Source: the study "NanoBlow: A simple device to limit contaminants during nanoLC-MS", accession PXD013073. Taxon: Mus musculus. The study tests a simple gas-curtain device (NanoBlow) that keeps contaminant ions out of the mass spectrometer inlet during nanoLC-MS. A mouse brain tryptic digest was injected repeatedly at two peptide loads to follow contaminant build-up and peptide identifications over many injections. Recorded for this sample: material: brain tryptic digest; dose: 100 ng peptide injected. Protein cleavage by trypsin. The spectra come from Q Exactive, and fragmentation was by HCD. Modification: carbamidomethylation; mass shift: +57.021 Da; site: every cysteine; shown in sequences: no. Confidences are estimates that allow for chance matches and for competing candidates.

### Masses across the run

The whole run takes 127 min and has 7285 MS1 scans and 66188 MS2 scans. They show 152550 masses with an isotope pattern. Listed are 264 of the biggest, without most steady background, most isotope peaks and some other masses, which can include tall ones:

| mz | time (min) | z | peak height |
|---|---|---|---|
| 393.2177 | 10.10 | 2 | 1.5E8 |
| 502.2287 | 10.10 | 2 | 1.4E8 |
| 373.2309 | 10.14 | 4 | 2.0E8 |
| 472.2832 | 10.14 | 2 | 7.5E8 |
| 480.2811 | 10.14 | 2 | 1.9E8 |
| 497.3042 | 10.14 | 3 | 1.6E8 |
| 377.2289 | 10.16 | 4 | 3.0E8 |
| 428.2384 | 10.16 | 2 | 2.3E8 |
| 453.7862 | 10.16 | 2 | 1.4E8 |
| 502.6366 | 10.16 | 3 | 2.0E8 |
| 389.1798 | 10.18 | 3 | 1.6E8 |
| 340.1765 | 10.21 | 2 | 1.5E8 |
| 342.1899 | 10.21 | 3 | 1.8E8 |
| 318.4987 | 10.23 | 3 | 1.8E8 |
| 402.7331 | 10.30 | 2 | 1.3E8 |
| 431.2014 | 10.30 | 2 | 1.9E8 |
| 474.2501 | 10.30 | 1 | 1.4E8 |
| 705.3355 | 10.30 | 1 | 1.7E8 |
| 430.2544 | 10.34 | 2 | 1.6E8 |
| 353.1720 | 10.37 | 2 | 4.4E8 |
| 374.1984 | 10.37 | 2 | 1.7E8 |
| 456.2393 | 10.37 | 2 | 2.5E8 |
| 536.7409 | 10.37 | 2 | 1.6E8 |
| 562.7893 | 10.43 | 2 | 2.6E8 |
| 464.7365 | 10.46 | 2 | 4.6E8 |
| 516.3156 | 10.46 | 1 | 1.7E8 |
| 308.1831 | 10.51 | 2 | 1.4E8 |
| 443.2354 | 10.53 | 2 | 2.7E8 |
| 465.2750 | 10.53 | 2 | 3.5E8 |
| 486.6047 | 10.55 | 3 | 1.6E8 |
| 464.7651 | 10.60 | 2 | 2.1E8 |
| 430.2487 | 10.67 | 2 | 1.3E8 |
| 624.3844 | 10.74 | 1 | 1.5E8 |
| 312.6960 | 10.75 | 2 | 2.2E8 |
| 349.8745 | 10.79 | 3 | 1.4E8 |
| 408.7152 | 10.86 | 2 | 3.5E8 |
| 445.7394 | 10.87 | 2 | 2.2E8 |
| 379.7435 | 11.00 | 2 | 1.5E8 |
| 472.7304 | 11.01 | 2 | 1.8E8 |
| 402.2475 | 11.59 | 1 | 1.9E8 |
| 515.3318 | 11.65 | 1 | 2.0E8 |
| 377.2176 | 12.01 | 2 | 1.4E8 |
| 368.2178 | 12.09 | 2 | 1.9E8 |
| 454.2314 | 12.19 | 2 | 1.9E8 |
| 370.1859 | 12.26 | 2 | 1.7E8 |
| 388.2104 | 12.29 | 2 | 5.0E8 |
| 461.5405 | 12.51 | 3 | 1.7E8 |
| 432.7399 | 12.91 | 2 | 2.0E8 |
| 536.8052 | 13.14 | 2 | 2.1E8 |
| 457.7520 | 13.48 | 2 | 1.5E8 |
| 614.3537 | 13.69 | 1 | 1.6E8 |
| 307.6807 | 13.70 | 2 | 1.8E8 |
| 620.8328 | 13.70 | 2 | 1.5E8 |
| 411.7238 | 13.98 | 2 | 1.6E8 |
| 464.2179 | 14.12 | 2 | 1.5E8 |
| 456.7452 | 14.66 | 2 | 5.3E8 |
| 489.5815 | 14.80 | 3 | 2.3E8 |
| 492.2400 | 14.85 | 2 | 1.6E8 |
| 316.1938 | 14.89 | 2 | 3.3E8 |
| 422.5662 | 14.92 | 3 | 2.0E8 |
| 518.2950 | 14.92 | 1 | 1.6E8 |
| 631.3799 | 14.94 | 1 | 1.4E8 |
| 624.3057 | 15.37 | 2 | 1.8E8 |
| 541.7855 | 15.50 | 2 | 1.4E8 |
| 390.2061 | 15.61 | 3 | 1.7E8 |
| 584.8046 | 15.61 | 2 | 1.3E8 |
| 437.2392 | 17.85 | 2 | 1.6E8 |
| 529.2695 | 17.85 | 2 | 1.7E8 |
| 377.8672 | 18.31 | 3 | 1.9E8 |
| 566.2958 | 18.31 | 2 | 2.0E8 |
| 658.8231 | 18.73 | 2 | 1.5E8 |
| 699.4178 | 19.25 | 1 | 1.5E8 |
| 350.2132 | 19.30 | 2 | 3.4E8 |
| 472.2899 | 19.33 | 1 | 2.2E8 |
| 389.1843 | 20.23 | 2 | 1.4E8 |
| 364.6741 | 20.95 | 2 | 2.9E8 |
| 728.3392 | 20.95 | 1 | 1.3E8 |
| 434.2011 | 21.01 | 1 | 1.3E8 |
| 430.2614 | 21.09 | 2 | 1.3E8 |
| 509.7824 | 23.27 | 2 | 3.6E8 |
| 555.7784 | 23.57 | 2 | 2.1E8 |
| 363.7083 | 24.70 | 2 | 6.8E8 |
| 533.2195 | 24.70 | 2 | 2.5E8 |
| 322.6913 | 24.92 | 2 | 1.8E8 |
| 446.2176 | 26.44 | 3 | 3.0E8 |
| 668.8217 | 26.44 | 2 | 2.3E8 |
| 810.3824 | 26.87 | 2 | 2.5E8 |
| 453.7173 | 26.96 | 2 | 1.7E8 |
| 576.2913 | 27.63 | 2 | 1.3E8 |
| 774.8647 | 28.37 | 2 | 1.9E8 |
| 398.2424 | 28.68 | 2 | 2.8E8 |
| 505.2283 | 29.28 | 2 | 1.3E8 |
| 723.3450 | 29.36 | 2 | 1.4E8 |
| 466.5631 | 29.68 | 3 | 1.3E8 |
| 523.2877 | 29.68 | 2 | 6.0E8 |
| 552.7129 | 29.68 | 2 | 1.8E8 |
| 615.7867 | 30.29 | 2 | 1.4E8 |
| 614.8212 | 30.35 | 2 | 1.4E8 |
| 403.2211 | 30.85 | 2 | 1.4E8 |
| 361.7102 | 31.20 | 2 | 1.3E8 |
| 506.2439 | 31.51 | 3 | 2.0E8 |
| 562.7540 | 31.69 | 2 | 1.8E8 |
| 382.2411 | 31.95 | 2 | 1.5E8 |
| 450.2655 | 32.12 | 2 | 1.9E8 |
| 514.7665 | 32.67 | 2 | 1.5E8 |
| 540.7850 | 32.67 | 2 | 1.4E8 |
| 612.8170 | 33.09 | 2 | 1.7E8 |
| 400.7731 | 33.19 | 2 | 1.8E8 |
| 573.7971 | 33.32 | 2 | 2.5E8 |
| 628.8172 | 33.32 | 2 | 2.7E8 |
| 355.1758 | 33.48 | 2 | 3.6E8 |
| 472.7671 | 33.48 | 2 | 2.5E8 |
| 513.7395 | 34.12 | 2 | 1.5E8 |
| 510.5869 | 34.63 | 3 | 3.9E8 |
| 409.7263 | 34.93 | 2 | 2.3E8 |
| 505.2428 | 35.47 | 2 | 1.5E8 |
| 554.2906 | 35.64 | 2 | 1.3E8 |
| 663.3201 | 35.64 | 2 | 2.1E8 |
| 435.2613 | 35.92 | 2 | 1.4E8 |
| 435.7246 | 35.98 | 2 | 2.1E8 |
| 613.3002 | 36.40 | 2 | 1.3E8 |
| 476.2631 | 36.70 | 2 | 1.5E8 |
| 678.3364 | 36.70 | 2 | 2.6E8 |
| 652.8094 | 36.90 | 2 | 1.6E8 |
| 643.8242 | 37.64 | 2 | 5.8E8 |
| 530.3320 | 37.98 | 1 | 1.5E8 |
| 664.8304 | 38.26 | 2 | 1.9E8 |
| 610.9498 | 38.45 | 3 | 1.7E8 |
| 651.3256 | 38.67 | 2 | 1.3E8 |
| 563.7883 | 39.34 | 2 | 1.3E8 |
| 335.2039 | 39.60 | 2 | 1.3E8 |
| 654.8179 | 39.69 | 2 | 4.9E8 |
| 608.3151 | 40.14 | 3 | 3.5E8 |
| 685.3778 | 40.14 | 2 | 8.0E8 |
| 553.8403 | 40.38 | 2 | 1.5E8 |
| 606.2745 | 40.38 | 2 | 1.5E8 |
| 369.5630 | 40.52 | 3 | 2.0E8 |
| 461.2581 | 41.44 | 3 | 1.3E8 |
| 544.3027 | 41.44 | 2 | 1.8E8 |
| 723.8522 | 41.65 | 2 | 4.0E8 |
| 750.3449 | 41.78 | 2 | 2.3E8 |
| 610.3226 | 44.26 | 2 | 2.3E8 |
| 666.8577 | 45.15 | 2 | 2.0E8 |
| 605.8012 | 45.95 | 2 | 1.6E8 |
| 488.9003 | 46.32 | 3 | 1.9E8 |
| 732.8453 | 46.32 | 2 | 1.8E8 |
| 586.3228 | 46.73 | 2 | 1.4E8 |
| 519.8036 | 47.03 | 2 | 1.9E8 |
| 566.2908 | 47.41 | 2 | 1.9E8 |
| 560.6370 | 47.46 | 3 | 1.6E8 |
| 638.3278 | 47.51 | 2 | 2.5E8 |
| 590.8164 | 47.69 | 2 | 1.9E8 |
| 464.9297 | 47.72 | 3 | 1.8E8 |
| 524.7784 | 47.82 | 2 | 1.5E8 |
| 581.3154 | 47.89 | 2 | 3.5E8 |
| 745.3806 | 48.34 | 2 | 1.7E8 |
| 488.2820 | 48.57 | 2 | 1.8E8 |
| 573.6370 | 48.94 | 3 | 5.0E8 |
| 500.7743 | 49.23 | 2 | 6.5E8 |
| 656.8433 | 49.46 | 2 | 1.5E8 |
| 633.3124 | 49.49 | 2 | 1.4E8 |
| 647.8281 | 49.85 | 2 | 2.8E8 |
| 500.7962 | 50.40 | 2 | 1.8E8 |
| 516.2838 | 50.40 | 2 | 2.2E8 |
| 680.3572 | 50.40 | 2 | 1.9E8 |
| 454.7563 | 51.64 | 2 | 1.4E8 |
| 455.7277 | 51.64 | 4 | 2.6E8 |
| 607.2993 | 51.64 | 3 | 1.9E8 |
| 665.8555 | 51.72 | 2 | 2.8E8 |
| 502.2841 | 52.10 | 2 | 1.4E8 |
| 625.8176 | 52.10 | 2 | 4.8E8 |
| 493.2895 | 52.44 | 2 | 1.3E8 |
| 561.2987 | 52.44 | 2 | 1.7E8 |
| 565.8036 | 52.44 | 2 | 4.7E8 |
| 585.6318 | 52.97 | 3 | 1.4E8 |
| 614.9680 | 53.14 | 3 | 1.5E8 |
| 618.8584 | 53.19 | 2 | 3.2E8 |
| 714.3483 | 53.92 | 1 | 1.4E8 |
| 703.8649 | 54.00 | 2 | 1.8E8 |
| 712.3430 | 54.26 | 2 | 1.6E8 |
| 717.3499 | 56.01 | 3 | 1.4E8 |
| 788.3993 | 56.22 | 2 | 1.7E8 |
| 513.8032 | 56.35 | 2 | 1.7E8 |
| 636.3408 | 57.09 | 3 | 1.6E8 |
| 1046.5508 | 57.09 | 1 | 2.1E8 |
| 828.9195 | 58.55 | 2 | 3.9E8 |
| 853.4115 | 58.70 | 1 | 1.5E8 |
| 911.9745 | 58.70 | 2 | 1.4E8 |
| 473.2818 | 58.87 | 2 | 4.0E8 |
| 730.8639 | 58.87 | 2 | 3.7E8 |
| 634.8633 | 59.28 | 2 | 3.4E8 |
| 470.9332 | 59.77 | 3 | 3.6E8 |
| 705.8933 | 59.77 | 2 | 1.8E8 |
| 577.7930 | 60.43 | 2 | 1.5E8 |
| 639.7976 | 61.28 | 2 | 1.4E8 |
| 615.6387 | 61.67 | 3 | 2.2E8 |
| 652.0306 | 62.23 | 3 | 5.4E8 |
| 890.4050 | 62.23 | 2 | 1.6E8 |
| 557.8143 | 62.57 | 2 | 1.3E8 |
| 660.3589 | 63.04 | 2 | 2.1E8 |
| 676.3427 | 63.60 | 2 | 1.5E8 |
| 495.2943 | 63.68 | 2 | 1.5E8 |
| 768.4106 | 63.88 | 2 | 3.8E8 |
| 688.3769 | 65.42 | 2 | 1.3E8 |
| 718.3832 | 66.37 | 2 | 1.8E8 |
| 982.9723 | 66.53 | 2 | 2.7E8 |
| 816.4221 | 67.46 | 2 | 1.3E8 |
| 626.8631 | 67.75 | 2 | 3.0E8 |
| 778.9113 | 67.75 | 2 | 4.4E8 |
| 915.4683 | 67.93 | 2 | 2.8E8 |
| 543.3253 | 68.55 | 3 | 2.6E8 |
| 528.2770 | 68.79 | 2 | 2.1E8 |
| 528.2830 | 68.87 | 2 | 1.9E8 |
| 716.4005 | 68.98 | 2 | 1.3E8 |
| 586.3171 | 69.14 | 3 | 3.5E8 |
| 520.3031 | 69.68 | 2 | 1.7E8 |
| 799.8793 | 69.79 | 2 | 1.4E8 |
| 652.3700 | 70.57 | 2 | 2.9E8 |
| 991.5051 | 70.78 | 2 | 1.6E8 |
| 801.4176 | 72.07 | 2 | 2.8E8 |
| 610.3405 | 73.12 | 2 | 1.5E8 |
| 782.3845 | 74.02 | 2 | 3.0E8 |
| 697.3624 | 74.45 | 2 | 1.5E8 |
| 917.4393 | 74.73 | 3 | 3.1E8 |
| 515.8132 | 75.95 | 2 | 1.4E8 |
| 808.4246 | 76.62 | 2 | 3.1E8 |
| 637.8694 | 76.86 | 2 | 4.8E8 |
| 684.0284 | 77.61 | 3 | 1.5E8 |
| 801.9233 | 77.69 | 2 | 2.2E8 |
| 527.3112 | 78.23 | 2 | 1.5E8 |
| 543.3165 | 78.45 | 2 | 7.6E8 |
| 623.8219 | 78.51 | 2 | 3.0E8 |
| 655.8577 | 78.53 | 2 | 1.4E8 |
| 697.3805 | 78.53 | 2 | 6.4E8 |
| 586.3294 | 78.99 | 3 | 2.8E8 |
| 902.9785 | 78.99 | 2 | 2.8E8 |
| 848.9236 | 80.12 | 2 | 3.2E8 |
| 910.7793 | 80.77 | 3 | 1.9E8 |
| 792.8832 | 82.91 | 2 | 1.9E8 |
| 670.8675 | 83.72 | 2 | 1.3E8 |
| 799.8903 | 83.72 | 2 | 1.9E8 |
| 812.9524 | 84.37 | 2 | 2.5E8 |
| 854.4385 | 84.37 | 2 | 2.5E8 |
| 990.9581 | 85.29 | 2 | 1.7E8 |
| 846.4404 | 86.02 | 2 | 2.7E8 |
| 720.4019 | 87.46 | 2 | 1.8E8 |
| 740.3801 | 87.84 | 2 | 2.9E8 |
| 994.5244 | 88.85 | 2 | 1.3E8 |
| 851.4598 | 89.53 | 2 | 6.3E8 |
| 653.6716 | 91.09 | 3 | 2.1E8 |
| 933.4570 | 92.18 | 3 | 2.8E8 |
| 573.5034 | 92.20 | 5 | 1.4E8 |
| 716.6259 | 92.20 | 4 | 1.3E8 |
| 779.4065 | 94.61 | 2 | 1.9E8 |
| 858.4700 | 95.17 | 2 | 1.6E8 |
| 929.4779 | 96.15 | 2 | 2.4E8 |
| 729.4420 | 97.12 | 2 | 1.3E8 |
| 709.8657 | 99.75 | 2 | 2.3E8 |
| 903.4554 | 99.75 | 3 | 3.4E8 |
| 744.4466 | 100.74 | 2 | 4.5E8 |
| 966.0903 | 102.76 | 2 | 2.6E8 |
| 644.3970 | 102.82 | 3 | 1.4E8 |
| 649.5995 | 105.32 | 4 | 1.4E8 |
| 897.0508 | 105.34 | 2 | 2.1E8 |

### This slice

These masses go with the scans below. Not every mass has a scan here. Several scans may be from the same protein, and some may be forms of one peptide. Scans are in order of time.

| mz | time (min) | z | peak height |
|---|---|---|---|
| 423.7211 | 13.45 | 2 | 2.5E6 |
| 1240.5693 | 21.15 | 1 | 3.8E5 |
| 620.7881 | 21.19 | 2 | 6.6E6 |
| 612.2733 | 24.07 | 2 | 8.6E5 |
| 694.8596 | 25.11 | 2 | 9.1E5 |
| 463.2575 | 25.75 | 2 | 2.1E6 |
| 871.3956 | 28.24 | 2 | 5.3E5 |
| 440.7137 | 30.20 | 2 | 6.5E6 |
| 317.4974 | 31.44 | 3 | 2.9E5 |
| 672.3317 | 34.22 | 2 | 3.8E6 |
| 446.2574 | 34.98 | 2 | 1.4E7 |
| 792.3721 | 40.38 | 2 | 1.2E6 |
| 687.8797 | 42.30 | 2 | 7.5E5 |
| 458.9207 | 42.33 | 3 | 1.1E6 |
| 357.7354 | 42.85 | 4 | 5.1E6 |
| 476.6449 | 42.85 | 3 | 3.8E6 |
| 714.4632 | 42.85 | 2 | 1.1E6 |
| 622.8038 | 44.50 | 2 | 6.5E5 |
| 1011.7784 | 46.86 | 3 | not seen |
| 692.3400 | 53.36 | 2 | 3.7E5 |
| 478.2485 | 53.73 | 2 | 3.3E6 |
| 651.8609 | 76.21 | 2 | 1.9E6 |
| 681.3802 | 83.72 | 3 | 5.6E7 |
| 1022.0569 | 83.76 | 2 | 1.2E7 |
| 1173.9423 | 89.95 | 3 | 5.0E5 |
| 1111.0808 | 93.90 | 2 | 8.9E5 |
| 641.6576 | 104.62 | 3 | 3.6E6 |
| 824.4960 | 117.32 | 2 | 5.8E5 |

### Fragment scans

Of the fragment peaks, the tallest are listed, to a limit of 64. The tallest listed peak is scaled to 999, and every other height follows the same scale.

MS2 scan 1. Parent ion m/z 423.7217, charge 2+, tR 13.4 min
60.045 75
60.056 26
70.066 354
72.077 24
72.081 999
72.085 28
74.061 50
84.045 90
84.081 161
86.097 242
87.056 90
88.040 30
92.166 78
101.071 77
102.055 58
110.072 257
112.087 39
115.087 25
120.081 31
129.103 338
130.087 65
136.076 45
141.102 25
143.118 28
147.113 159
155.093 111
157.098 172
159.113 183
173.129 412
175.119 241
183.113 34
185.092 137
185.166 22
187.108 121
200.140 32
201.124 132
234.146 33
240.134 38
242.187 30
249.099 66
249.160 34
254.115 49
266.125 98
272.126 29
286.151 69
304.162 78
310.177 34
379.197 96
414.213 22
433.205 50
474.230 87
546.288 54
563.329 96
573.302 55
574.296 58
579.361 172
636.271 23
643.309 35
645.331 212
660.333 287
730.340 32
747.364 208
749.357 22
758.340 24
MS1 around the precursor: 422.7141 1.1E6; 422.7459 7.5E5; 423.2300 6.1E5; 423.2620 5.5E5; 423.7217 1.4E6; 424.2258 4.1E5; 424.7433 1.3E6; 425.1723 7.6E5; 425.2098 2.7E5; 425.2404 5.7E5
Marked peaks: 72.081 -> V immonium, 660.333 -> y5, 86.097 -> L/I immonium, 175.119 -> y1, 747.364 -> y6, 159.113 -> a2, 187.108 -> b2, 84.045 -> E-H2O immonium, 87.056 -> N immonium, 304.162 -> y2, 60.045 -> S immonium, 286.151 -> y2-H2O, 102.055 -> E immonium, 546.288 -> y4, 433.205 -> y3, 112.087 -> R-NH3 immonium, 643.309 -> y5-NH3, 730.340 -> y6-NH3
Peptide call: VSNLEER, 0.99
Source protein: Noelin (Olfm1, O88998)

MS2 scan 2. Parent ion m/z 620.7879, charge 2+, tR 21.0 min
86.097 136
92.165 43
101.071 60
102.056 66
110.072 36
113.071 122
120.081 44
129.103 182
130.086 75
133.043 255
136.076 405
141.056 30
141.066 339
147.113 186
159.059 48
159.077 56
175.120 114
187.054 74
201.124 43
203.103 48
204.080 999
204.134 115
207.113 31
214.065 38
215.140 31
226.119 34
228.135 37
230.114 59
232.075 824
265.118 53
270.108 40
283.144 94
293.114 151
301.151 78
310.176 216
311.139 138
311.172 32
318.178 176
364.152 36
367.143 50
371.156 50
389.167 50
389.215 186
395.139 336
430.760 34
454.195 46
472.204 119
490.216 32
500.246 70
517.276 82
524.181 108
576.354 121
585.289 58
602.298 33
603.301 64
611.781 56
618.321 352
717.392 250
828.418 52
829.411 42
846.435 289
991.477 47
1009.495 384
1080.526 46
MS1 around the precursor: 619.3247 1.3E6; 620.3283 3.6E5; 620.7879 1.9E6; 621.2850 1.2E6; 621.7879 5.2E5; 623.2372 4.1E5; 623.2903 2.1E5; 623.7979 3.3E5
Marked peaks: 204.080 -> a2, 232.075 -> b2, 136.076 -> Y immonium, 1009.495 -> y9, 618.321 -> y6, 395.139 -> b3, 846.435 -> y8, 133.043 -> a1, 717.392 -> y7, 389.215 -> y4, 147.113 -> y1, 129.103 -> y1-H2O, 318.178 -> y3, 293.114 -> internal YE, 204.134 -> y2, 524.181 -> b4, 517.276 -> y5, 301.151 -> y3-NH3, 130.086 -> y1-NH3, 500.246 -> y5-NH3, 102.056 -> E immonium, 101.071 -> Q immonium, 230.114 -> internal TQ, 611.781 -> p-H2O^2+, 265.118 -> internal YE-CO, 828.418 -> y8-H2O, 367.143 -> a3, 991.477 -> y9-H2O, 1080.526 -> y10, 201.124 -> internal VT, 829.411 -> y8-NH3, 214.065 -> b2-H2O, 364.152 -> internal AYE
Peptide call: CAYEVTQANGK, 0.99
Source protein: Syntaxin-binding protein 1 (Stxbp1, O08599)

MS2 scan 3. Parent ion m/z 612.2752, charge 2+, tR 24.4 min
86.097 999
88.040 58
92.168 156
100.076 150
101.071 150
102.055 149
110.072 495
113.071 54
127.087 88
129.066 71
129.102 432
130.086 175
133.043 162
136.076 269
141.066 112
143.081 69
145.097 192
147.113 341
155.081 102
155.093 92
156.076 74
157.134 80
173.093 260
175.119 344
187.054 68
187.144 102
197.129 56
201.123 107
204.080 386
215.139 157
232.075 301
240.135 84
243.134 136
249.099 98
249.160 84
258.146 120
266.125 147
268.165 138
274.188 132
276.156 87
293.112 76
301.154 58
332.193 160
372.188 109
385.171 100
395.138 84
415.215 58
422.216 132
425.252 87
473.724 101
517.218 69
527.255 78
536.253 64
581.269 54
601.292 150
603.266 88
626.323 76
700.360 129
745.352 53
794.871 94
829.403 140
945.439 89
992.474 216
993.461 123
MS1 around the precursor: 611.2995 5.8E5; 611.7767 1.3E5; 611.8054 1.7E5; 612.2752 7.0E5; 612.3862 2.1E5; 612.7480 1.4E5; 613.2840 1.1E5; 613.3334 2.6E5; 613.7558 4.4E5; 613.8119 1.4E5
Against scan 2, this peptide measures about 17.03 Da lighter. Shared peaks include scan 2's b2, b3 and y1. Moved by the same mass: scan 2's y3 to 301.154, y4 to 372.188, y6 to 601.292, y7 to 700.360, y8 to 829.403.
Marked peaks: 129.102 -> y1-H2O, 204.080 -> a2, 147.113 -> y1, 232.075 -> b2, 136.076 -> Y immonium, 992.474 -> y9, 130.086 -> y1-NH3, 133.043 -> a1, 601.292 -> y6, 101.071 -> Q immonium, 102.055 -> E immonium, 829.403 -> y8, 700.360 -> y7, 372.188 -> y4, 603.266 -> p-H2O^2+, 395.138 -> b3, 301.154 -> y3
Peptide call: CAYEVTQAN[Ammonia-loss]GK, 0.70
Source protein: Syntaxin-binding protein 1 (Stxbp1, O08599), if the peptide is right

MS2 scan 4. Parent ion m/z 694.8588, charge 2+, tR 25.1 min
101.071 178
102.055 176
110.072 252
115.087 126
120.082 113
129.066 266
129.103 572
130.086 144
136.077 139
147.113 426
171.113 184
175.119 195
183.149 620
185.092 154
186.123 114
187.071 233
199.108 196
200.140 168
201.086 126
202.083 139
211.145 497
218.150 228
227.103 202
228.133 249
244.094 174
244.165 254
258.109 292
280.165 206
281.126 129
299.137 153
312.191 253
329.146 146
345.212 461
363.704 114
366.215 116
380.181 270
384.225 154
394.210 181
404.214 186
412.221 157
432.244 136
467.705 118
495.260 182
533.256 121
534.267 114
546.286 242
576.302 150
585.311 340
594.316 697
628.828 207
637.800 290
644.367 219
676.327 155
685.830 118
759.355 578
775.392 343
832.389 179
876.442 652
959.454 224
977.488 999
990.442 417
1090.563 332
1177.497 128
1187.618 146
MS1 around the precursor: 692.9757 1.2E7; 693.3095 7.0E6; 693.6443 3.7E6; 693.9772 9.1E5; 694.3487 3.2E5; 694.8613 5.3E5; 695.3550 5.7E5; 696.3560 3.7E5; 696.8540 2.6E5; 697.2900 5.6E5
Marked peaks: 977.488 -> y10, 594.316 -> y12^2+, 876.442 -> y9, 129.103 -> y1-H2O, 345.212 -> y3, 147.113 -> y1, 775.392 -> y8, 585.311 -> y12-H2O^2+, 1090.563 -> y11, 312.191 -> internal PLT, 546.286 -> y6, 628.828 -> y13-H2O^2+, 495.260 -> b6-H2O, 394.210 -> b5-H2O, 101.071 -> Q immonium, 412.221 -> b5, 384.225 -> a5, 299.137 -> b4, 1187.618 -> y12, 130.086 -> y1-NH3, 202.083 -> b3, 432.244 -> y4, 281.126 -> b4-H2O
Peptide call: GGSPLTTTQGGSPTK, 0.99
Source protein: Catenin delta-2 (Ctnnd2, O35927)

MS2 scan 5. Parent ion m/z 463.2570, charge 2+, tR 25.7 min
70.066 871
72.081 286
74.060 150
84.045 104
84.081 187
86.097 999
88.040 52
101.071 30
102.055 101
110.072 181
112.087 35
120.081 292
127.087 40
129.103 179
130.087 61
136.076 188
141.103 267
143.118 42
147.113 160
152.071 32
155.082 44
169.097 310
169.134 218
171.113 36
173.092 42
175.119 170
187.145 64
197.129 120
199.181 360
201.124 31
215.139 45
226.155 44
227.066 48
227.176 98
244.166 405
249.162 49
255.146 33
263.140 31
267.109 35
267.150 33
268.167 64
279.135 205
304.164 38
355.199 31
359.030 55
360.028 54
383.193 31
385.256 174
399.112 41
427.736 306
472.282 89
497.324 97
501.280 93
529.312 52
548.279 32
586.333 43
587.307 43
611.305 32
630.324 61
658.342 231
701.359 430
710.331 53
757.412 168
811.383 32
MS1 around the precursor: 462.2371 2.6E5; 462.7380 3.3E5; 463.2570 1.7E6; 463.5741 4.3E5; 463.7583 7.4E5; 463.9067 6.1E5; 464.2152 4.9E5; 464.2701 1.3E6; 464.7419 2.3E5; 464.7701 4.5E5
Marked peaks: 70.066 -> P immonium, 244.166 -> y2, 169.097 -> b2, 427.736 -> y8^2+, 72.081 -> V immonium, 141.103 -> a2, 658.342 -> y6, 84.081 -> K-NH3 immonium, 129.103 -> y1-H2O, 757.412 -> y7, 147.113 -> y1, 84.045 -> E-H2O immonium, 102.055 -> E immonium, 472.282 -> y4, 268.167 -> b3, 130.087 -> y1-NH3, 88.040 -> D immonium, 226.155 -> y2-H2O, 587.307 -> y5, 611.305 -> internal PVADVE, 383.193 -> internal PVAD, 355.199 -> y3-H2O
Peptide call: APVADVEPK, 0.99
Source protein: Protein piccolo (Pclo, Q9QYX7)

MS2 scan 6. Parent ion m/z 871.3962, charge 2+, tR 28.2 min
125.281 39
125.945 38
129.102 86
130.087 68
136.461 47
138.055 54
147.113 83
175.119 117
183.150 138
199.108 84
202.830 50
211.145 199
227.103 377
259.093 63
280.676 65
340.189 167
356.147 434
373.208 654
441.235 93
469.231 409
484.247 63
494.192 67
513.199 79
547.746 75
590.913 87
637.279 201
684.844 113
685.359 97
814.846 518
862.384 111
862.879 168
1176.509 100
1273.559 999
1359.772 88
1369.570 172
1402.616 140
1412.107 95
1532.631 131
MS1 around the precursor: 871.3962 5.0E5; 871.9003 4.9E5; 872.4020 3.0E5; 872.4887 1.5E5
Marked peaks: 1273.559 -> y11, 373.208 -> y3, 814.846 -> y14^2+, 356.147 -> internal PEE, 469.231 -> b4, 227.103 -> internal PE, 637.279 -> y11^2+, 211.145 -> b2, 1369.570 -> b12, 862.879 -> p-NH3^2+, 340.189 -> b3, 1402.616 -> y12, 183.150 -> a2, 862.384 -> p-H2O^2+, 1176.509 -> y10, 441.235 -> a4, 129.102 -> y1-H2O, 199.108 -> internal PE-CO, 147.113 -> y1, 130.087 -> y1-NH3, 484.247 -> y4-NH3, 259.093 -> internal EE
Peptide call: LPEEPSSEDEQQPEK, 0.99
Source protein: Intersectin-1 (Itsn1, Q9Z0R4)

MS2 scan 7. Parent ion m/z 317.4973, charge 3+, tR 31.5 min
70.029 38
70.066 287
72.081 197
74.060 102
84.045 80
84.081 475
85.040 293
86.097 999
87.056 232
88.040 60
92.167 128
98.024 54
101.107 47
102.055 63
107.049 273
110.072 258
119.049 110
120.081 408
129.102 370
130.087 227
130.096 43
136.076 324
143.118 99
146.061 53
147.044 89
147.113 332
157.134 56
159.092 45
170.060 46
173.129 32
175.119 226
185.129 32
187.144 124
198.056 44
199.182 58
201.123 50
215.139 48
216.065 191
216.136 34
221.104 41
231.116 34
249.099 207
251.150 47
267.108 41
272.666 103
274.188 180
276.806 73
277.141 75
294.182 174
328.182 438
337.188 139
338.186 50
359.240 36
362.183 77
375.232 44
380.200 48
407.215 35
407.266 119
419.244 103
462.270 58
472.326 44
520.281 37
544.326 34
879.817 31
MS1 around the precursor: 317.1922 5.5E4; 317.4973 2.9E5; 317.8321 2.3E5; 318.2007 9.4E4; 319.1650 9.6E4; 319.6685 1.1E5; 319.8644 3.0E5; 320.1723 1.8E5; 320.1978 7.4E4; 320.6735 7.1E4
Marked peaks: 86.097 -> L/I immonium, 84.081 -> K-NH3 immonium, 328.182 -> y5-H2O^2+, 120.081 -> F immonium, 129.102 -> y1-H2O, 147.113 -> y1, 136.076 -> Y immonium, 110.072 -> H immonium, 87.056 -> a1, 130.087 -> y1-NH3, 249.099 -> internal EH-H2O, 294.182 -> y2, 337.188 -> y5^2+, 407.266 -> y3, 272.666 -> y4^2+, 74.060 -> y1^2+, 84.045 -> E-H2O immonium, 102.055 -> E immonium, 251.150 -> internal HL, 101.107 -> K immonium, 267.108 -> internal EH, 544.326 -> y4
Peptide call: NYEHLFK, 0.99
Source protein: Mitochondrial import inner membrane translocase subunit TIM16 (Pam16, Q9CQV1)

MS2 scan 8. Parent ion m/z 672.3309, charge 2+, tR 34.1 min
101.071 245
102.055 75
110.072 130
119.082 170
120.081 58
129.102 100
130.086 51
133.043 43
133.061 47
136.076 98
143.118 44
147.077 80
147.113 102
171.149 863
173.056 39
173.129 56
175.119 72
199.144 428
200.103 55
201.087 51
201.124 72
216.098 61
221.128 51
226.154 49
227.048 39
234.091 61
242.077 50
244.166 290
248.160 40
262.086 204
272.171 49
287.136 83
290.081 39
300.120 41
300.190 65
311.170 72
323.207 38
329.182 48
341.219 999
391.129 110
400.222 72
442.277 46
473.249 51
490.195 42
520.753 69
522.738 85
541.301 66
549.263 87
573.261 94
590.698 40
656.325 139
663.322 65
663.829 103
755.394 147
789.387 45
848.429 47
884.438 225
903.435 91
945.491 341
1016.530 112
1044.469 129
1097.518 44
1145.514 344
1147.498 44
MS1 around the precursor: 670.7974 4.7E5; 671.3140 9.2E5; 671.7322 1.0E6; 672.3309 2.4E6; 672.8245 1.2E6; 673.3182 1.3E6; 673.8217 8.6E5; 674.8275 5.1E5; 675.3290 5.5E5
Marked peaks: 341.219 -> y3, 171.149 -> a2, 199.144 -> b2, 1145.514 -> y10, 244.166 -> y2, 884.438 -> y8, 262.086 -> internal TC, 755.394 -> y7, 656.325 -> y6, 1044.469 -> y9, 391.129 -> internal TCE, 663.829 -> p-H2O^2+ iso1, 147.113 -> y1, 129.102 -> y1-H2O, 573.261 -> y10^2+, 522.738 -> y9^2+, 102.055 -> E immonium, 201.124 -> internal VT, 541.301 -> y5, 300.190 -> b3, 663.322 -> p-H2O^2+, 234.091 -> internal TC-CO, 173.129 -> internal VT-CO, 130.086 -> y1-NH3, 201.087 -> internal AE, 226.154 -> y2-H2O, 133.043 -> C(cam) immonium, 490.195 -> internal VTCE, 290.081 -> internal CE, 323.207 -> y3-H2O
Peptide call: VVTCEVDAEPPK, 0.99
Source protein: Catechol O-methyltransferase domain-containing protein 1 (Comtd1, Q8BIG7)

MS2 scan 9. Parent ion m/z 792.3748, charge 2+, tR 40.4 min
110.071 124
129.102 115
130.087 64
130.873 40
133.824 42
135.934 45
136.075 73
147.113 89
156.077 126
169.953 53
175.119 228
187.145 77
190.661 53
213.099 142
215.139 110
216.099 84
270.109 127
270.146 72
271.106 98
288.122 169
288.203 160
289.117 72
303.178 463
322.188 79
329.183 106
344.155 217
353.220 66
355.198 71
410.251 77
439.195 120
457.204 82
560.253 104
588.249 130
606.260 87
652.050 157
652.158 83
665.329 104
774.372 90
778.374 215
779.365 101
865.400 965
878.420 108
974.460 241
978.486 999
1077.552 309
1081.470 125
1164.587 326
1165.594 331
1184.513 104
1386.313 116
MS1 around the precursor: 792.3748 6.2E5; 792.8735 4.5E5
Marked peaks: 978.486 -> y9, 865.400 -> y8, 303.178 -> y2, 1165.594 -> y11 iso1, 1164.587 -> y11, 1077.552 -> y10, 175.119 -> y1, 778.374 -> y7, 588.249 -> b7-H2O, 271.106 -> b4-H2O, 606.260 -> b7, 289.117 -> b4
Peptide call: SGSGMSVISSSSVDQR, 0.99
Source protein: Intersectin-1 (Itsn1, Q9Z0R4)

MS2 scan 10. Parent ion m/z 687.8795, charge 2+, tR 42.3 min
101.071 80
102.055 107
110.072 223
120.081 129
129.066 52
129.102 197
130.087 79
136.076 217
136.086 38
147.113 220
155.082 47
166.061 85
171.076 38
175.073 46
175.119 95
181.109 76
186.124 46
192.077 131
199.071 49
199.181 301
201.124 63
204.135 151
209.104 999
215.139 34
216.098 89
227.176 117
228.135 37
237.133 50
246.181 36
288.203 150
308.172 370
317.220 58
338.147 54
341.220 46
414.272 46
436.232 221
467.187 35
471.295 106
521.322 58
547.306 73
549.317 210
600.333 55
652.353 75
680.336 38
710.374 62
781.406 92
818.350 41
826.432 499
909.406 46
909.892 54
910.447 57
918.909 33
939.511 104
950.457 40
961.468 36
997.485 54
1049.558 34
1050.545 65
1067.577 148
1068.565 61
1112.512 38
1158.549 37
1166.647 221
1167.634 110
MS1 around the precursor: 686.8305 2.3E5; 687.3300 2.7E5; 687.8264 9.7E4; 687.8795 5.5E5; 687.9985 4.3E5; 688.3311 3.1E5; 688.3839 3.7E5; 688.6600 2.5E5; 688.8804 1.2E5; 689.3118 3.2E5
Marked peaks: 209.104 -> b2, 826.432 -> y8, 308.172 -> b3, 110.072 -> H immonium, 1166.647 -> y11, 436.232 -> b4, 147.113 -> y1, 549.317 -> b5, 129.102 -> y1-H2O, 204.135 -> y2, 1067.577 -> y10, 102.055 -> E immonium, 471.295 -> y5, 939.511 -> y9, 101.071 -> Q immonium, 130.087 -> y1-NH3, 181.109 -> a2, 652.353 -> y12^2+, 1050.545 -> y10-NH3, 521.322 -> a5, 317.220 -> y3, 600.333 -> y6, 237.133 -> internal HV, 155.082 -> internal GP, 414.272 -> y4, 341.220 -> internal VQI, 186.124 -> y2-H2O, 228.135 -> internal VQ, 961.468 -> b9, 1049.558 -> y10-H2O
Peptide call: AHVQIPEEGPIGK, 0.99
Source protein: Protein piccolo (Pclo, Q9QYX7)

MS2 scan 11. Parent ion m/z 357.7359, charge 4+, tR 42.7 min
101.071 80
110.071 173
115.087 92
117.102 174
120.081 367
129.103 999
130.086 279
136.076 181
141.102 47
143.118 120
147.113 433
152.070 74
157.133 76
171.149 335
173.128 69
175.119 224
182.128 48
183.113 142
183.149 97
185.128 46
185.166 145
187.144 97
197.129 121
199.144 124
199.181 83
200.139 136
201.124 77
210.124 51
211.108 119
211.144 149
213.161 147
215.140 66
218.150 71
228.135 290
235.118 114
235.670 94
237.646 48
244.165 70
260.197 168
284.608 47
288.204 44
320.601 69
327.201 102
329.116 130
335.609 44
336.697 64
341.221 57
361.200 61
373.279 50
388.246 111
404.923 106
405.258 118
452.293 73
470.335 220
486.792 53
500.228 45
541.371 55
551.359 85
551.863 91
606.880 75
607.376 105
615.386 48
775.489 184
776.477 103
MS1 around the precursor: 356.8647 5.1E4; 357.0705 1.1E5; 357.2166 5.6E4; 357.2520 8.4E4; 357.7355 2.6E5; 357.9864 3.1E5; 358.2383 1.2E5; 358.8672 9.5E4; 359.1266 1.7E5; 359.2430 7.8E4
Marked peaks: 129.103 -> y1-H2O, 147.113 -> y1, 171.149 -> a2, 130.086 -> y1-NH3, 470.335 -> y4, 775.489 -> y7, 110.071 -> H immonium, 260.197 -> y2, 199.144 -> b2, 388.246 -> y7^2+, 607.376 -> y11-NH3^2+ iso1, 327.201 -> b3, 187.144 -> y3^2+, 235.670 -> y4^2+, 551.863 -> y10^2+ iso1, 551.359 -> y10^2+, 101.071 -> Q immonium, 606.880 -> y11-NH3^2+, 452.293 -> y8^2+, 541.371 -> y5, 373.279 -> y3, 615.386 -> y11^2+
Peptide call: VVQVVKPHAPLIK, 0.99
Source protein: Alpha-ketoglutarate dehydrogenase component 4 (Kgd4, Q9CQX8)

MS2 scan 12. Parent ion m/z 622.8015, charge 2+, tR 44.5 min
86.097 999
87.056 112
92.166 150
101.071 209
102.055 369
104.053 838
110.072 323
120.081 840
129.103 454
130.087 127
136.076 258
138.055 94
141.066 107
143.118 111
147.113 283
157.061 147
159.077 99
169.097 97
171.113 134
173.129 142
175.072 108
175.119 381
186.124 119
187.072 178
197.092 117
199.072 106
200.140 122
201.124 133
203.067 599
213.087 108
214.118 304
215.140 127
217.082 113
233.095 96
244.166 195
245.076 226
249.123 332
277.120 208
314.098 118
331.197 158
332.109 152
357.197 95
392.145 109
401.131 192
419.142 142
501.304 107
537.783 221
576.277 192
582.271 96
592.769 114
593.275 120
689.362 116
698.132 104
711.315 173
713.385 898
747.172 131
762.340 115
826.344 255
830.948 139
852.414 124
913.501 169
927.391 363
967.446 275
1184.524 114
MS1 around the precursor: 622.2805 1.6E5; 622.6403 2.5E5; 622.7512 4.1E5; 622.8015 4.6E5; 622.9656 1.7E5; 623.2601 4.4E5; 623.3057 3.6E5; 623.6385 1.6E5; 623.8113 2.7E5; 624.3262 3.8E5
Marked peaks: 86.097 -> L/I immonium, 713.385 -> y7, 203.067 -> b2, 129.103 -> y1-H2O, 102.055 -> E immonium, 147.113 -> y1, 244.166 -> y2, 401.131 -> b4-H2O, 913.501 -> y9, 331.197 -> y3, 332.109 -> b3, 419.142 -> b4, 130.087 -> y1-NH3, 314.098 -> b3-H2O, 175.072 -> a2, 501.304 -> y5, 357.197 -> y7^2+
Peptide call: SDESLPDGLSPK, 0.99
Source protein: RING finger protein 214 (Rnf214, Q8BFU3)
Looks chimeric with: ADMTDEEFMR [z=2] - 175.119 -> y1, 187.072 -> b2, 582.271 -> y4, 711.315 -> y5, 826.344 -> y6, 927.391 -> y7

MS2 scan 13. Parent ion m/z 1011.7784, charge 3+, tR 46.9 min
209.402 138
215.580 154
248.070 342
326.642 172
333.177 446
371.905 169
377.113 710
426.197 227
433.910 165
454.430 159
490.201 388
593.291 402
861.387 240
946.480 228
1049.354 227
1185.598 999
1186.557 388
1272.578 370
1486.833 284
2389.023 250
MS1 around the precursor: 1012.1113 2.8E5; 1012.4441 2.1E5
Marked peaks: 1185.598 -> y11, 377.113 -> b3, 333.177 -> y3, 593.291 -> y11^2+, 490.201 -> b4, 1272.578 -> y24^2+, 248.070 -> b2, 861.387 -> y8, 426.197 -> internal PAEQ
Peptide call: SCELPAEQSQCTGPESSPQVNDAEVGEK, 0.60
Source protein: Rab proteins geranylgeranyltransferase component A (Chm, A2AD03), if the peptide is right

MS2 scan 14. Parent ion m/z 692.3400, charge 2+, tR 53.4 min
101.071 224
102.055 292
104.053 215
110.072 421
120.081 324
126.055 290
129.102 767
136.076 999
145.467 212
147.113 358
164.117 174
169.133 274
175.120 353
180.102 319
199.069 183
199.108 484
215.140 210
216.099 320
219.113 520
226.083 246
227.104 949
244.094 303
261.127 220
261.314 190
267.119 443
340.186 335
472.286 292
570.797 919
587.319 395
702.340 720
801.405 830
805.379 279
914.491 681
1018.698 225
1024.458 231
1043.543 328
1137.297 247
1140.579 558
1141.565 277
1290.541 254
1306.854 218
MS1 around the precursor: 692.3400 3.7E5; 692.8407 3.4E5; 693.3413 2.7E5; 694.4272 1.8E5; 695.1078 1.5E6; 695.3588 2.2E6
Marked peaks: 570.797 -> y10^2+, 801.405 -> y7, 702.340 -> y6, 914.491 -> y8, 1140.579 -> y10, 587.319 -> y5, 175.120 -> y1, 340.186 -> internal PEL, 1043.543 -> y9, 216.099 -> a2, 244.094 -> b2, 102.055 -> a1, 472.286 -> y4, 226.083 -> b2-H2O
Peptide call: ENPELVDDLSPR, 0.99
Source protein: Protein piccolo (Pclo, Q9QYX7)

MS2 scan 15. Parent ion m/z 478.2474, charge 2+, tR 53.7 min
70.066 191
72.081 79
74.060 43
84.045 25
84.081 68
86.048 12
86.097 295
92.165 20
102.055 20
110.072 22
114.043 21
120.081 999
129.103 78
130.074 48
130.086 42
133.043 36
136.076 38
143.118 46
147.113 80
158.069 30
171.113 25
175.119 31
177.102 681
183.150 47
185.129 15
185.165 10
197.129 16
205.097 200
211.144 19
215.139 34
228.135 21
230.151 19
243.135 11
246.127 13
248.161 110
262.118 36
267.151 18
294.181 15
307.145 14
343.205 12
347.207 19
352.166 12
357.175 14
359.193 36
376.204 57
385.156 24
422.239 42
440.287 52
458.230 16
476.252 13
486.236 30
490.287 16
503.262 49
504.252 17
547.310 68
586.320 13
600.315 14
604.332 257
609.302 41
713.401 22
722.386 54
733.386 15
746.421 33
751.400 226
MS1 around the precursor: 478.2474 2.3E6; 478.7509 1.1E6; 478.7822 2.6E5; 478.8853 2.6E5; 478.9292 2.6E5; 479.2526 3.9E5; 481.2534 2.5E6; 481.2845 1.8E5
Marked peaks: 120.081 -> F immonium, 177.102 -> a2, 86.097 -> L/I immonium, 604.332 -> y6, 751.400 -> y7, 205.097 -> b2, 248.161 -> y2, 147.113 -> y1, 129.103 -> y1-H2O, 84.081 -> K-NH3 immonium, 547.310 -> y5, 376.204 -> y7^2+, 143.118 -> internal GL-CO, 74.060 -> T immonium, 130.086 -> y1-NH3, 262.118 -> internal FGG, 359.193 -> y3-H2O, 215.139 -> internal LE-CO, 84.045 -> E-H2O immonium, 171.113 -> internal GL, 228.135 -> internal GGL, 102.055 -> E immonium, 230.151 -> y2-H2O, 490.287 -> y4, 733.386 -> y7-H2O, 357.175 -> internal GGLE, 586.320 -> y6-H2O, 352.166 -> b3, 243.135 -> internal LE
Peptide call: GFFGGLETK, 0.99
Source protein: Uncharacterized protein KIAA0513 (Kiaa0513, Q8R0A7)

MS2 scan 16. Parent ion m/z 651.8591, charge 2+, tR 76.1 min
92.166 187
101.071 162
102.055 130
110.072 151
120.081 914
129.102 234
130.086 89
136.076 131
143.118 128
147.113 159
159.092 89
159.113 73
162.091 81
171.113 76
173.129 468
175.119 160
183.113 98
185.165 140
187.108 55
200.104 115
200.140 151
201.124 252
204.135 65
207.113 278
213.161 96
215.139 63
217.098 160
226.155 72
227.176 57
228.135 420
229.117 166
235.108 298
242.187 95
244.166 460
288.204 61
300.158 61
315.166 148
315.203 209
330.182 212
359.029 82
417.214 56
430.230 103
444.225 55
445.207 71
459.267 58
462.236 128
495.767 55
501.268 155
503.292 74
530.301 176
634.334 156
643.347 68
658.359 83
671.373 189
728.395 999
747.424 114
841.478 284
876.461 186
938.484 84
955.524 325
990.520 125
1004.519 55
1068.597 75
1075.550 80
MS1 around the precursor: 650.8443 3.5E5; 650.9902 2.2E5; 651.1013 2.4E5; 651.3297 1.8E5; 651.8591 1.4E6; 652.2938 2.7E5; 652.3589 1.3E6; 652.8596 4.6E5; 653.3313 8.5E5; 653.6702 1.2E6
Marked peaks: 728.395 -> y8, 120.081 -> F immonium, 173.129 -> internal SL-CO, 244.166 -> y2, 228.135 -> internal LN, 955.524 -> y10, 235.108 -> b2, 841.478 -> y9, 207.113 -> a2, 201.124 -> internal SL, 129.102 -> y1-H2O, 330.182 -> b3-H2O, 315.203 -> y3, 671.373 -> y7, 217.098 -> b2-H2O, 147.113 -> y1, 501.268 -> y5, 200.140 -> internal LN-CO, 315.166 -> internal SLN, 462.236 -> b4, 143.118 -> internal LG-CO, 430.230 -> y4, 183.113 -> internal SL-H2O, 130.086 -> y1-NH3, 171.113 -> internal LG, 1068.597 -> y11, 226.155 -> y2-H2O, 445.207 -> b4-NH3, 643.347 -> p-NH3^2+, 444.225 -> b4-H2O
Peptide call: FSLNLGGIADAPK, 0.99
Source protein: Protein piccolo (Pclo, Q9QYX7)
Looks chimeric with: IDAQEIMQSLR [z=2] - 175.119 -> y1, 229.117 -> b2, 288.204 -> y2, 300.158 -> b3, 503.292 -> y4, 634.334 -> y5, 747.424 -> y6, 876.461 -> y7, 1004.519 -> y8

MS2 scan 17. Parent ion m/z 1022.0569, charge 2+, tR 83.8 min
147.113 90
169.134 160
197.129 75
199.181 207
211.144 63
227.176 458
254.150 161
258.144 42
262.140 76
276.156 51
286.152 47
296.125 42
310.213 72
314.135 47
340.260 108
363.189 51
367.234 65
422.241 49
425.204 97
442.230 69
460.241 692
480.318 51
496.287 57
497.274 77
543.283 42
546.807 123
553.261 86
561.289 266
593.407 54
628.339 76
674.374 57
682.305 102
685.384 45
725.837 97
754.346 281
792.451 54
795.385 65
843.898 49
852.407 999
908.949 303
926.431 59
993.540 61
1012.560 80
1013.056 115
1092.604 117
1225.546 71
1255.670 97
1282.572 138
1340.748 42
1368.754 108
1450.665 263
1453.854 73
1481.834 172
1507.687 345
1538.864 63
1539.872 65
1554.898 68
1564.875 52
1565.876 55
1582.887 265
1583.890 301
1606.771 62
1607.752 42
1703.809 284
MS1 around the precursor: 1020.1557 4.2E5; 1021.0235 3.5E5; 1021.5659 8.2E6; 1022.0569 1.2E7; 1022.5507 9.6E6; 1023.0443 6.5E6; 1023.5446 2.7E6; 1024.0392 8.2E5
Marked peaks: 460.241 -> y4, 1583.890 -> b14 iso1, 561.289 -> y5, 1582.887 -> b14, 1481.834 -> b13, 546.807 -> b10^2+, 1092.604 -> b10, 1013.056 -> p-NH3^2+, 1368.754 -> b12, 1255.670 -> b11, 147.113 -> y1, 1012.560 -> p-H2O^2+, 497.274 -> b9^2+, 628.339 -> b11^2+, 442.230 -> y4-H2O, 1554.898 -> a14, 993.540 -> b9, 496.287 -> b4, 674.374 -> y6, 1565.876 -> b14-H2O iso1, 1564.875 -> b14-H2O, 276.156 -> y2, 363.189 -> y3, 286.152 -> b2, 314.135 -> internal PSE, 258.144 -> y2-H2O, 543.283 -> y5-H2O, 296.125 -> internal PSE-H2O
Peptide call: REPLPSLEAVYLITPSEK isolated at M+1, 0.40
Source protein: Syntaxin-binding protein 1 (Stxbp1, O08599), if the peptide is right

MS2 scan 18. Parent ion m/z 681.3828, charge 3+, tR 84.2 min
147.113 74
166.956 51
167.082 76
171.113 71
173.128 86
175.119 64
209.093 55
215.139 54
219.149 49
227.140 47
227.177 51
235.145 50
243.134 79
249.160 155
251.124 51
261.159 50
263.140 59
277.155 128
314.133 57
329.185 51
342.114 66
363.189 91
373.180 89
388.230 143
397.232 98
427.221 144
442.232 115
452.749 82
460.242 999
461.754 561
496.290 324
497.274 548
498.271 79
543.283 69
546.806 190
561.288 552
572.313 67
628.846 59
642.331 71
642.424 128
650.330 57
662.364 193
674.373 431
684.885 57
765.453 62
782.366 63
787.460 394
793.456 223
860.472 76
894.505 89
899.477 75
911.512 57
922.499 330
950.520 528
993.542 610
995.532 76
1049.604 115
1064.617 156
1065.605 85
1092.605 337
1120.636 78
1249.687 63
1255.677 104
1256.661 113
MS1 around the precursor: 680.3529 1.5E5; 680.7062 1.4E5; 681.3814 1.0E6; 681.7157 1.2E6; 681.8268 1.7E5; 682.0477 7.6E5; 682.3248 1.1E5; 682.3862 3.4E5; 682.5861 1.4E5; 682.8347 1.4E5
Marked peaks: 460.242 -> y4, 993.542 -> b9, 461.754 -> b8^2+, 561.288 -> y5, 497.274 -> b9^2+, 950.520 -> y8, 674.373 -> y6, 787.460 -> y7, 1092.605 -> b10, 922.499 -> b8, 496.290 -> b4, 793.456 -> b7, 662.364 -> b6-H2O, 546.806 -> b10^2+, 1064.617 -> a10, 249.160 -> internal YL-CO, 427.221 -> internal PSLE, 388.230 -> b7-H2O^2+, 277.155 -> internal YL, 1049.604 -> y9, 442.232 -> y4-H2O, 1255.677 -> b11, 397.232 -> b7^2+, 363.189 -> y3, 894.505 -> a8, 452.749 -> b8-H2O^2+, 243.134 -> internal LE, 1120.636 -> y10, 147.113 -> y1, 171.113 -> internal AV, 543.283 -> y5-H2O, 1249.687 -> y11, 263.140 -> internal VY, 684.885 -> b12^2+, 314.133 -> internal PSE, 215.139 -> internal IT, 227.177 -> internal LI, 235.145 -> internal VY-CO
Peptide call: REPLPSLEAVYLITPSEK, 0.99
Source protein: Syntaxin-binding protein 1 (Stxbp1, O08599)

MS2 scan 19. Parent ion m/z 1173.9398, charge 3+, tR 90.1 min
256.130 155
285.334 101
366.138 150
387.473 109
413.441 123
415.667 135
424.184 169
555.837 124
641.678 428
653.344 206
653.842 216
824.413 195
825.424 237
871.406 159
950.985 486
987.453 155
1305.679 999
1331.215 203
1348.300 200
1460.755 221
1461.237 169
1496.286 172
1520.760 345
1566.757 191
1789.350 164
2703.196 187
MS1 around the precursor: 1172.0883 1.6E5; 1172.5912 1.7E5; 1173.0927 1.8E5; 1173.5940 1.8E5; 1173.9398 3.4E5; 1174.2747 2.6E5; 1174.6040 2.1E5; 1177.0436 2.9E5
Marked peaks: 1305.679 -> y12, 1460.755 -> y30^2+, 653.842 -> y12^2+ iso1, 653.344 -> y12^2+, 1331.215 -> y27^2+, 1496.286 -> y31^2+, 424.184 -> b5-H2O, 987.453 -> b12, 256.130 -> internal PAS
Peptide call: GDTPASAASTGAAQ[Deamidated]IISAAGDTLSVPAPAVQHEDTIK, 0.30; GDTPASAASTGAAQIISAAGDTLSVPAPAVQHEDTIK isolated at M+1, 0.20
A deamidated peptide is hard to tell from a heavier isotope of the unmodified one.
Source protein: MICOS complex subunit Mic60 (Immt, Q8CAQ8), if the peptide is right

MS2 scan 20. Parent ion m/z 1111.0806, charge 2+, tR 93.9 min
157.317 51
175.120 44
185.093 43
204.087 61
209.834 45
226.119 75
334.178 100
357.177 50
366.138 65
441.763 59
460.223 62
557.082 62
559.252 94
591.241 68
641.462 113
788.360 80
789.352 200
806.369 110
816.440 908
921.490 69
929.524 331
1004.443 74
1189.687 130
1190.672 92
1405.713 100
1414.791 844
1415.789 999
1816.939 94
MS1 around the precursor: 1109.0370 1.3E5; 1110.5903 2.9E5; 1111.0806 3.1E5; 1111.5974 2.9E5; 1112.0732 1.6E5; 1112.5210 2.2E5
Marked peaks: 1415.789 -> y12 iso1, 816.440 -> y7, 1414.791 -> y12, 929.524 -> y8, 789.352 -> b8-NH3, 1189.687 -> y10, 806.369 -> b8, 334.178 -> b3, 559.252 -> b6-NH3, 788.360 -> b8-H2O, 226.119 -> internal PQ, 175.120 -> y1, 185.093 -> internal PS
Peptide call: LGYAGNTEPQFIIPSCIAIR isolated at M+1, 0.50; LGYAGNTEPQ[Deamidated]FIIPSCIAIR, 0.30; LGYAGN[Deamidated]TEPQFIIPSCIAIR, 0.05
Source protein: Actin-related protein 3B (Actr3b, Q641P0)

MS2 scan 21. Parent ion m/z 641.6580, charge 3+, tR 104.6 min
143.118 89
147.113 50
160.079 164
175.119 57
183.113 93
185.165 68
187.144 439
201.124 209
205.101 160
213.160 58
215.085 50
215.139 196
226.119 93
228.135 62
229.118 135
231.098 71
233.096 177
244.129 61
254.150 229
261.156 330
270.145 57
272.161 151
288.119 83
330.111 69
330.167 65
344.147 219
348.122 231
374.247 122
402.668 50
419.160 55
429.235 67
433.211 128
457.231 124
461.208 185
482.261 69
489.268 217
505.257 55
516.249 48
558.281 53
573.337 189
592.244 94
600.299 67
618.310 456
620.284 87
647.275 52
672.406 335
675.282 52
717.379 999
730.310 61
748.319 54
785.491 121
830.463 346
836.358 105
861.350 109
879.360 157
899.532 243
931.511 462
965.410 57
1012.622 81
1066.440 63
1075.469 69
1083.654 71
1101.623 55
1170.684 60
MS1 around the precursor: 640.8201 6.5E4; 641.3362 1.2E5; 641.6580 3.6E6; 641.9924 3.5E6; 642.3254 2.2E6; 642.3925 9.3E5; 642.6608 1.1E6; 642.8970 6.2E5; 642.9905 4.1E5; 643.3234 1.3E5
Marked peaks: 717.379 -> y6, 931.511 -> y8, 618.310 -> y5, 187.144 -> internal IT-CO, 830.463 -> y7, 261.156 -> y2, 348.122 -> b3, 254.150 -> internal GIT-H2O, 344.147 -> internal VED, 489.268 -> y4, 201.124 -> internal DI-CO, 215.139 -> internal IT, 461.208 -> b4, 233.096 -> b2, 205.101 -> a2, 879.360 -> b8, 272.161 -> internal GIT, 229.118 -> internal DI, 433.211 -> a4, 457.231 -> internal IVED, 861.350 -> b8-H2O, 592.244 -> b5, 288.119 -> internal TEG, 231.098 -> internal TE, 330.111 -> b3-H2O, 185.165 -> internal IV-CO, 600.299 -> y5-H2O, 330.167 -> internal TDI, 228.135 -> internal IN, 244.129 -> y2-NH3, 213.160 -> internal IV, 419.160 -> internal MTEG, 1101.623 -> y10, 675.282 -> b6-H2O, 215.085 -> b2-H2O, 147.113 -> y1
Peptide call: MTDIMTEGITIVEDINK, 0.99
Source protein: Syntaxin-binding protein 1 (Stxbp1, O08599)

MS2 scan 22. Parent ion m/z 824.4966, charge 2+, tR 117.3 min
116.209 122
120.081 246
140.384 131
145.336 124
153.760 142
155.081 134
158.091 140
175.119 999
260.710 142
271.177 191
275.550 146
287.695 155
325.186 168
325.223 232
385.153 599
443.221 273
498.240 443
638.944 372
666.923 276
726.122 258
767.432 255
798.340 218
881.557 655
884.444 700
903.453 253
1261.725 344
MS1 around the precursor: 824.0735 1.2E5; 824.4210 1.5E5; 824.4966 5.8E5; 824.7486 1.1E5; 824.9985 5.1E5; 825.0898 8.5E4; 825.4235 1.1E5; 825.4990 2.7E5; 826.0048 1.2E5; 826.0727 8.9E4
Marked peaks: 175.119 -> y1, 881.557 -> y9, 385.153 -> b3, 498.240 -> b4, 1261.725 -> b12, 767.432 -> b6, 271.177 -> y2-NH3, 158.091 -> y1-NH3, 155.081 -> internal PG
Peptide call: CLQ[Ammonia-loss]LLRPGGVLAVLR, 0.40
Source protein: Catechol O-methyltransferase domain-containing protein 1 (Comtd1, Q8BIG7), if the peptide is right

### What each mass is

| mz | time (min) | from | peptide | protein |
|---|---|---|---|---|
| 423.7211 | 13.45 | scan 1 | VSNLEER | Olfm1 |
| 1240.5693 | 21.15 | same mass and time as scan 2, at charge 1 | CAYEVTQANGK | Stxbp1 |
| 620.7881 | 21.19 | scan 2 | CAYEVTQANGK | Stxbp1 |
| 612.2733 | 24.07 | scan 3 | CAYEVTQAN[Ammonia-loss]GK (uncertain) | Stxbp1, if the peptide is right |
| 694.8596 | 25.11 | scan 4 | GGSPLTTTQGGSPTK | Ctnnd2 |
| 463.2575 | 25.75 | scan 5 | APVADVEPK | Pclo |
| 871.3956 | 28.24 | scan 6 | LPEEPSSEDEQQPEK | Itsn1 |
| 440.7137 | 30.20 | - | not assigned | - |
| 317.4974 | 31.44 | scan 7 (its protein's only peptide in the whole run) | NYEHLFK | Pam16 (rests on one peptide) |
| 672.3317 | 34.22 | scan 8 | VVTCEVDAEPPK | Comtd1 |
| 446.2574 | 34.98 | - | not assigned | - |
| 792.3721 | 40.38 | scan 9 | SGSGMSVISSSSVDQR | Itsn1 |
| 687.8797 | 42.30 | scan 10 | AHVQIPEEGPIGK | Pclo |
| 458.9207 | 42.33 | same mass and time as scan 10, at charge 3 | AHVQIPEEGPIGK | Pclo |
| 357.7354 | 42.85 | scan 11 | VVQVVKPHAPLIK | Kgd4 |
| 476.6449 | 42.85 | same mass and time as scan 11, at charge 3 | VVQVVKPHAPLIK | Kgd4 |
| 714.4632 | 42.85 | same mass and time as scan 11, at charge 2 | VVQVVKPHAPLIK | Kgd4 |
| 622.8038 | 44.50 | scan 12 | SDESLPDGLSPK | Rnf214 |
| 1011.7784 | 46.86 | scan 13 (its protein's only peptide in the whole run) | SCELPAEQSQCTGPESSPQVNDAEVGEK (uncertain) | Chm, if the peptide is right (rests on one peptide) |
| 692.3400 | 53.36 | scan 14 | ENPELVDDLSPR | Pclo |
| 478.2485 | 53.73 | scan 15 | GFFGGLETK | Kiaa0513 |
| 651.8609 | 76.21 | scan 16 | FSLNLGGIADAPK | Pclo |
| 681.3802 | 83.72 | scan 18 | REPLPSLEAVYLITPSEK | Stxbp1 |
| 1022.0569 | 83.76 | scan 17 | REPLPSLEAVYLITPSEK isolated at M+1 (only a guess) | Stxbp1, if the peptide is right |
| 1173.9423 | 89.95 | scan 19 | GDTPASAASTGAAQ[Deamidated]IISAAGDTLSVPAPAVQHEDTIK (only a guess) | Immt, if the peptide is right |
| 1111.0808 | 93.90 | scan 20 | LGYAGNTEPQFIIPSCIAIR isolated at M+1 (modification uncertain) | Actr3b |
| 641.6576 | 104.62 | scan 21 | MTDIMTEGITIVEDINK | Stxbp1 |
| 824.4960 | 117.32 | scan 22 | CLQ[Ammonia-loss]LLRPGGVLAVLR (only a guess) | Comtd1, if the peptide is right |

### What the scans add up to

- Scans 2, 18 and 21: 3 peptides of Syntaxin-binding protein 1 (Stxbp1, O08599). These scans cover residues 47-63, 65-82 and 552-562 of its 594 residues. Scans 3 and 17 may belong here too.
- Scans 5, 10, 14 and 16: 4 peptides of Protein piccolo (Pclo, Q9QYX7). These scans cover residues 690-698, 843-855, 1204-1216 and 1430-1441 of its 5068 residues.
- Scans 6 and 9: 2 peptides of Intersectin-1 (Itsn1, Q9Z0R4). These scans cover residues 313-343 of its 1714 residues.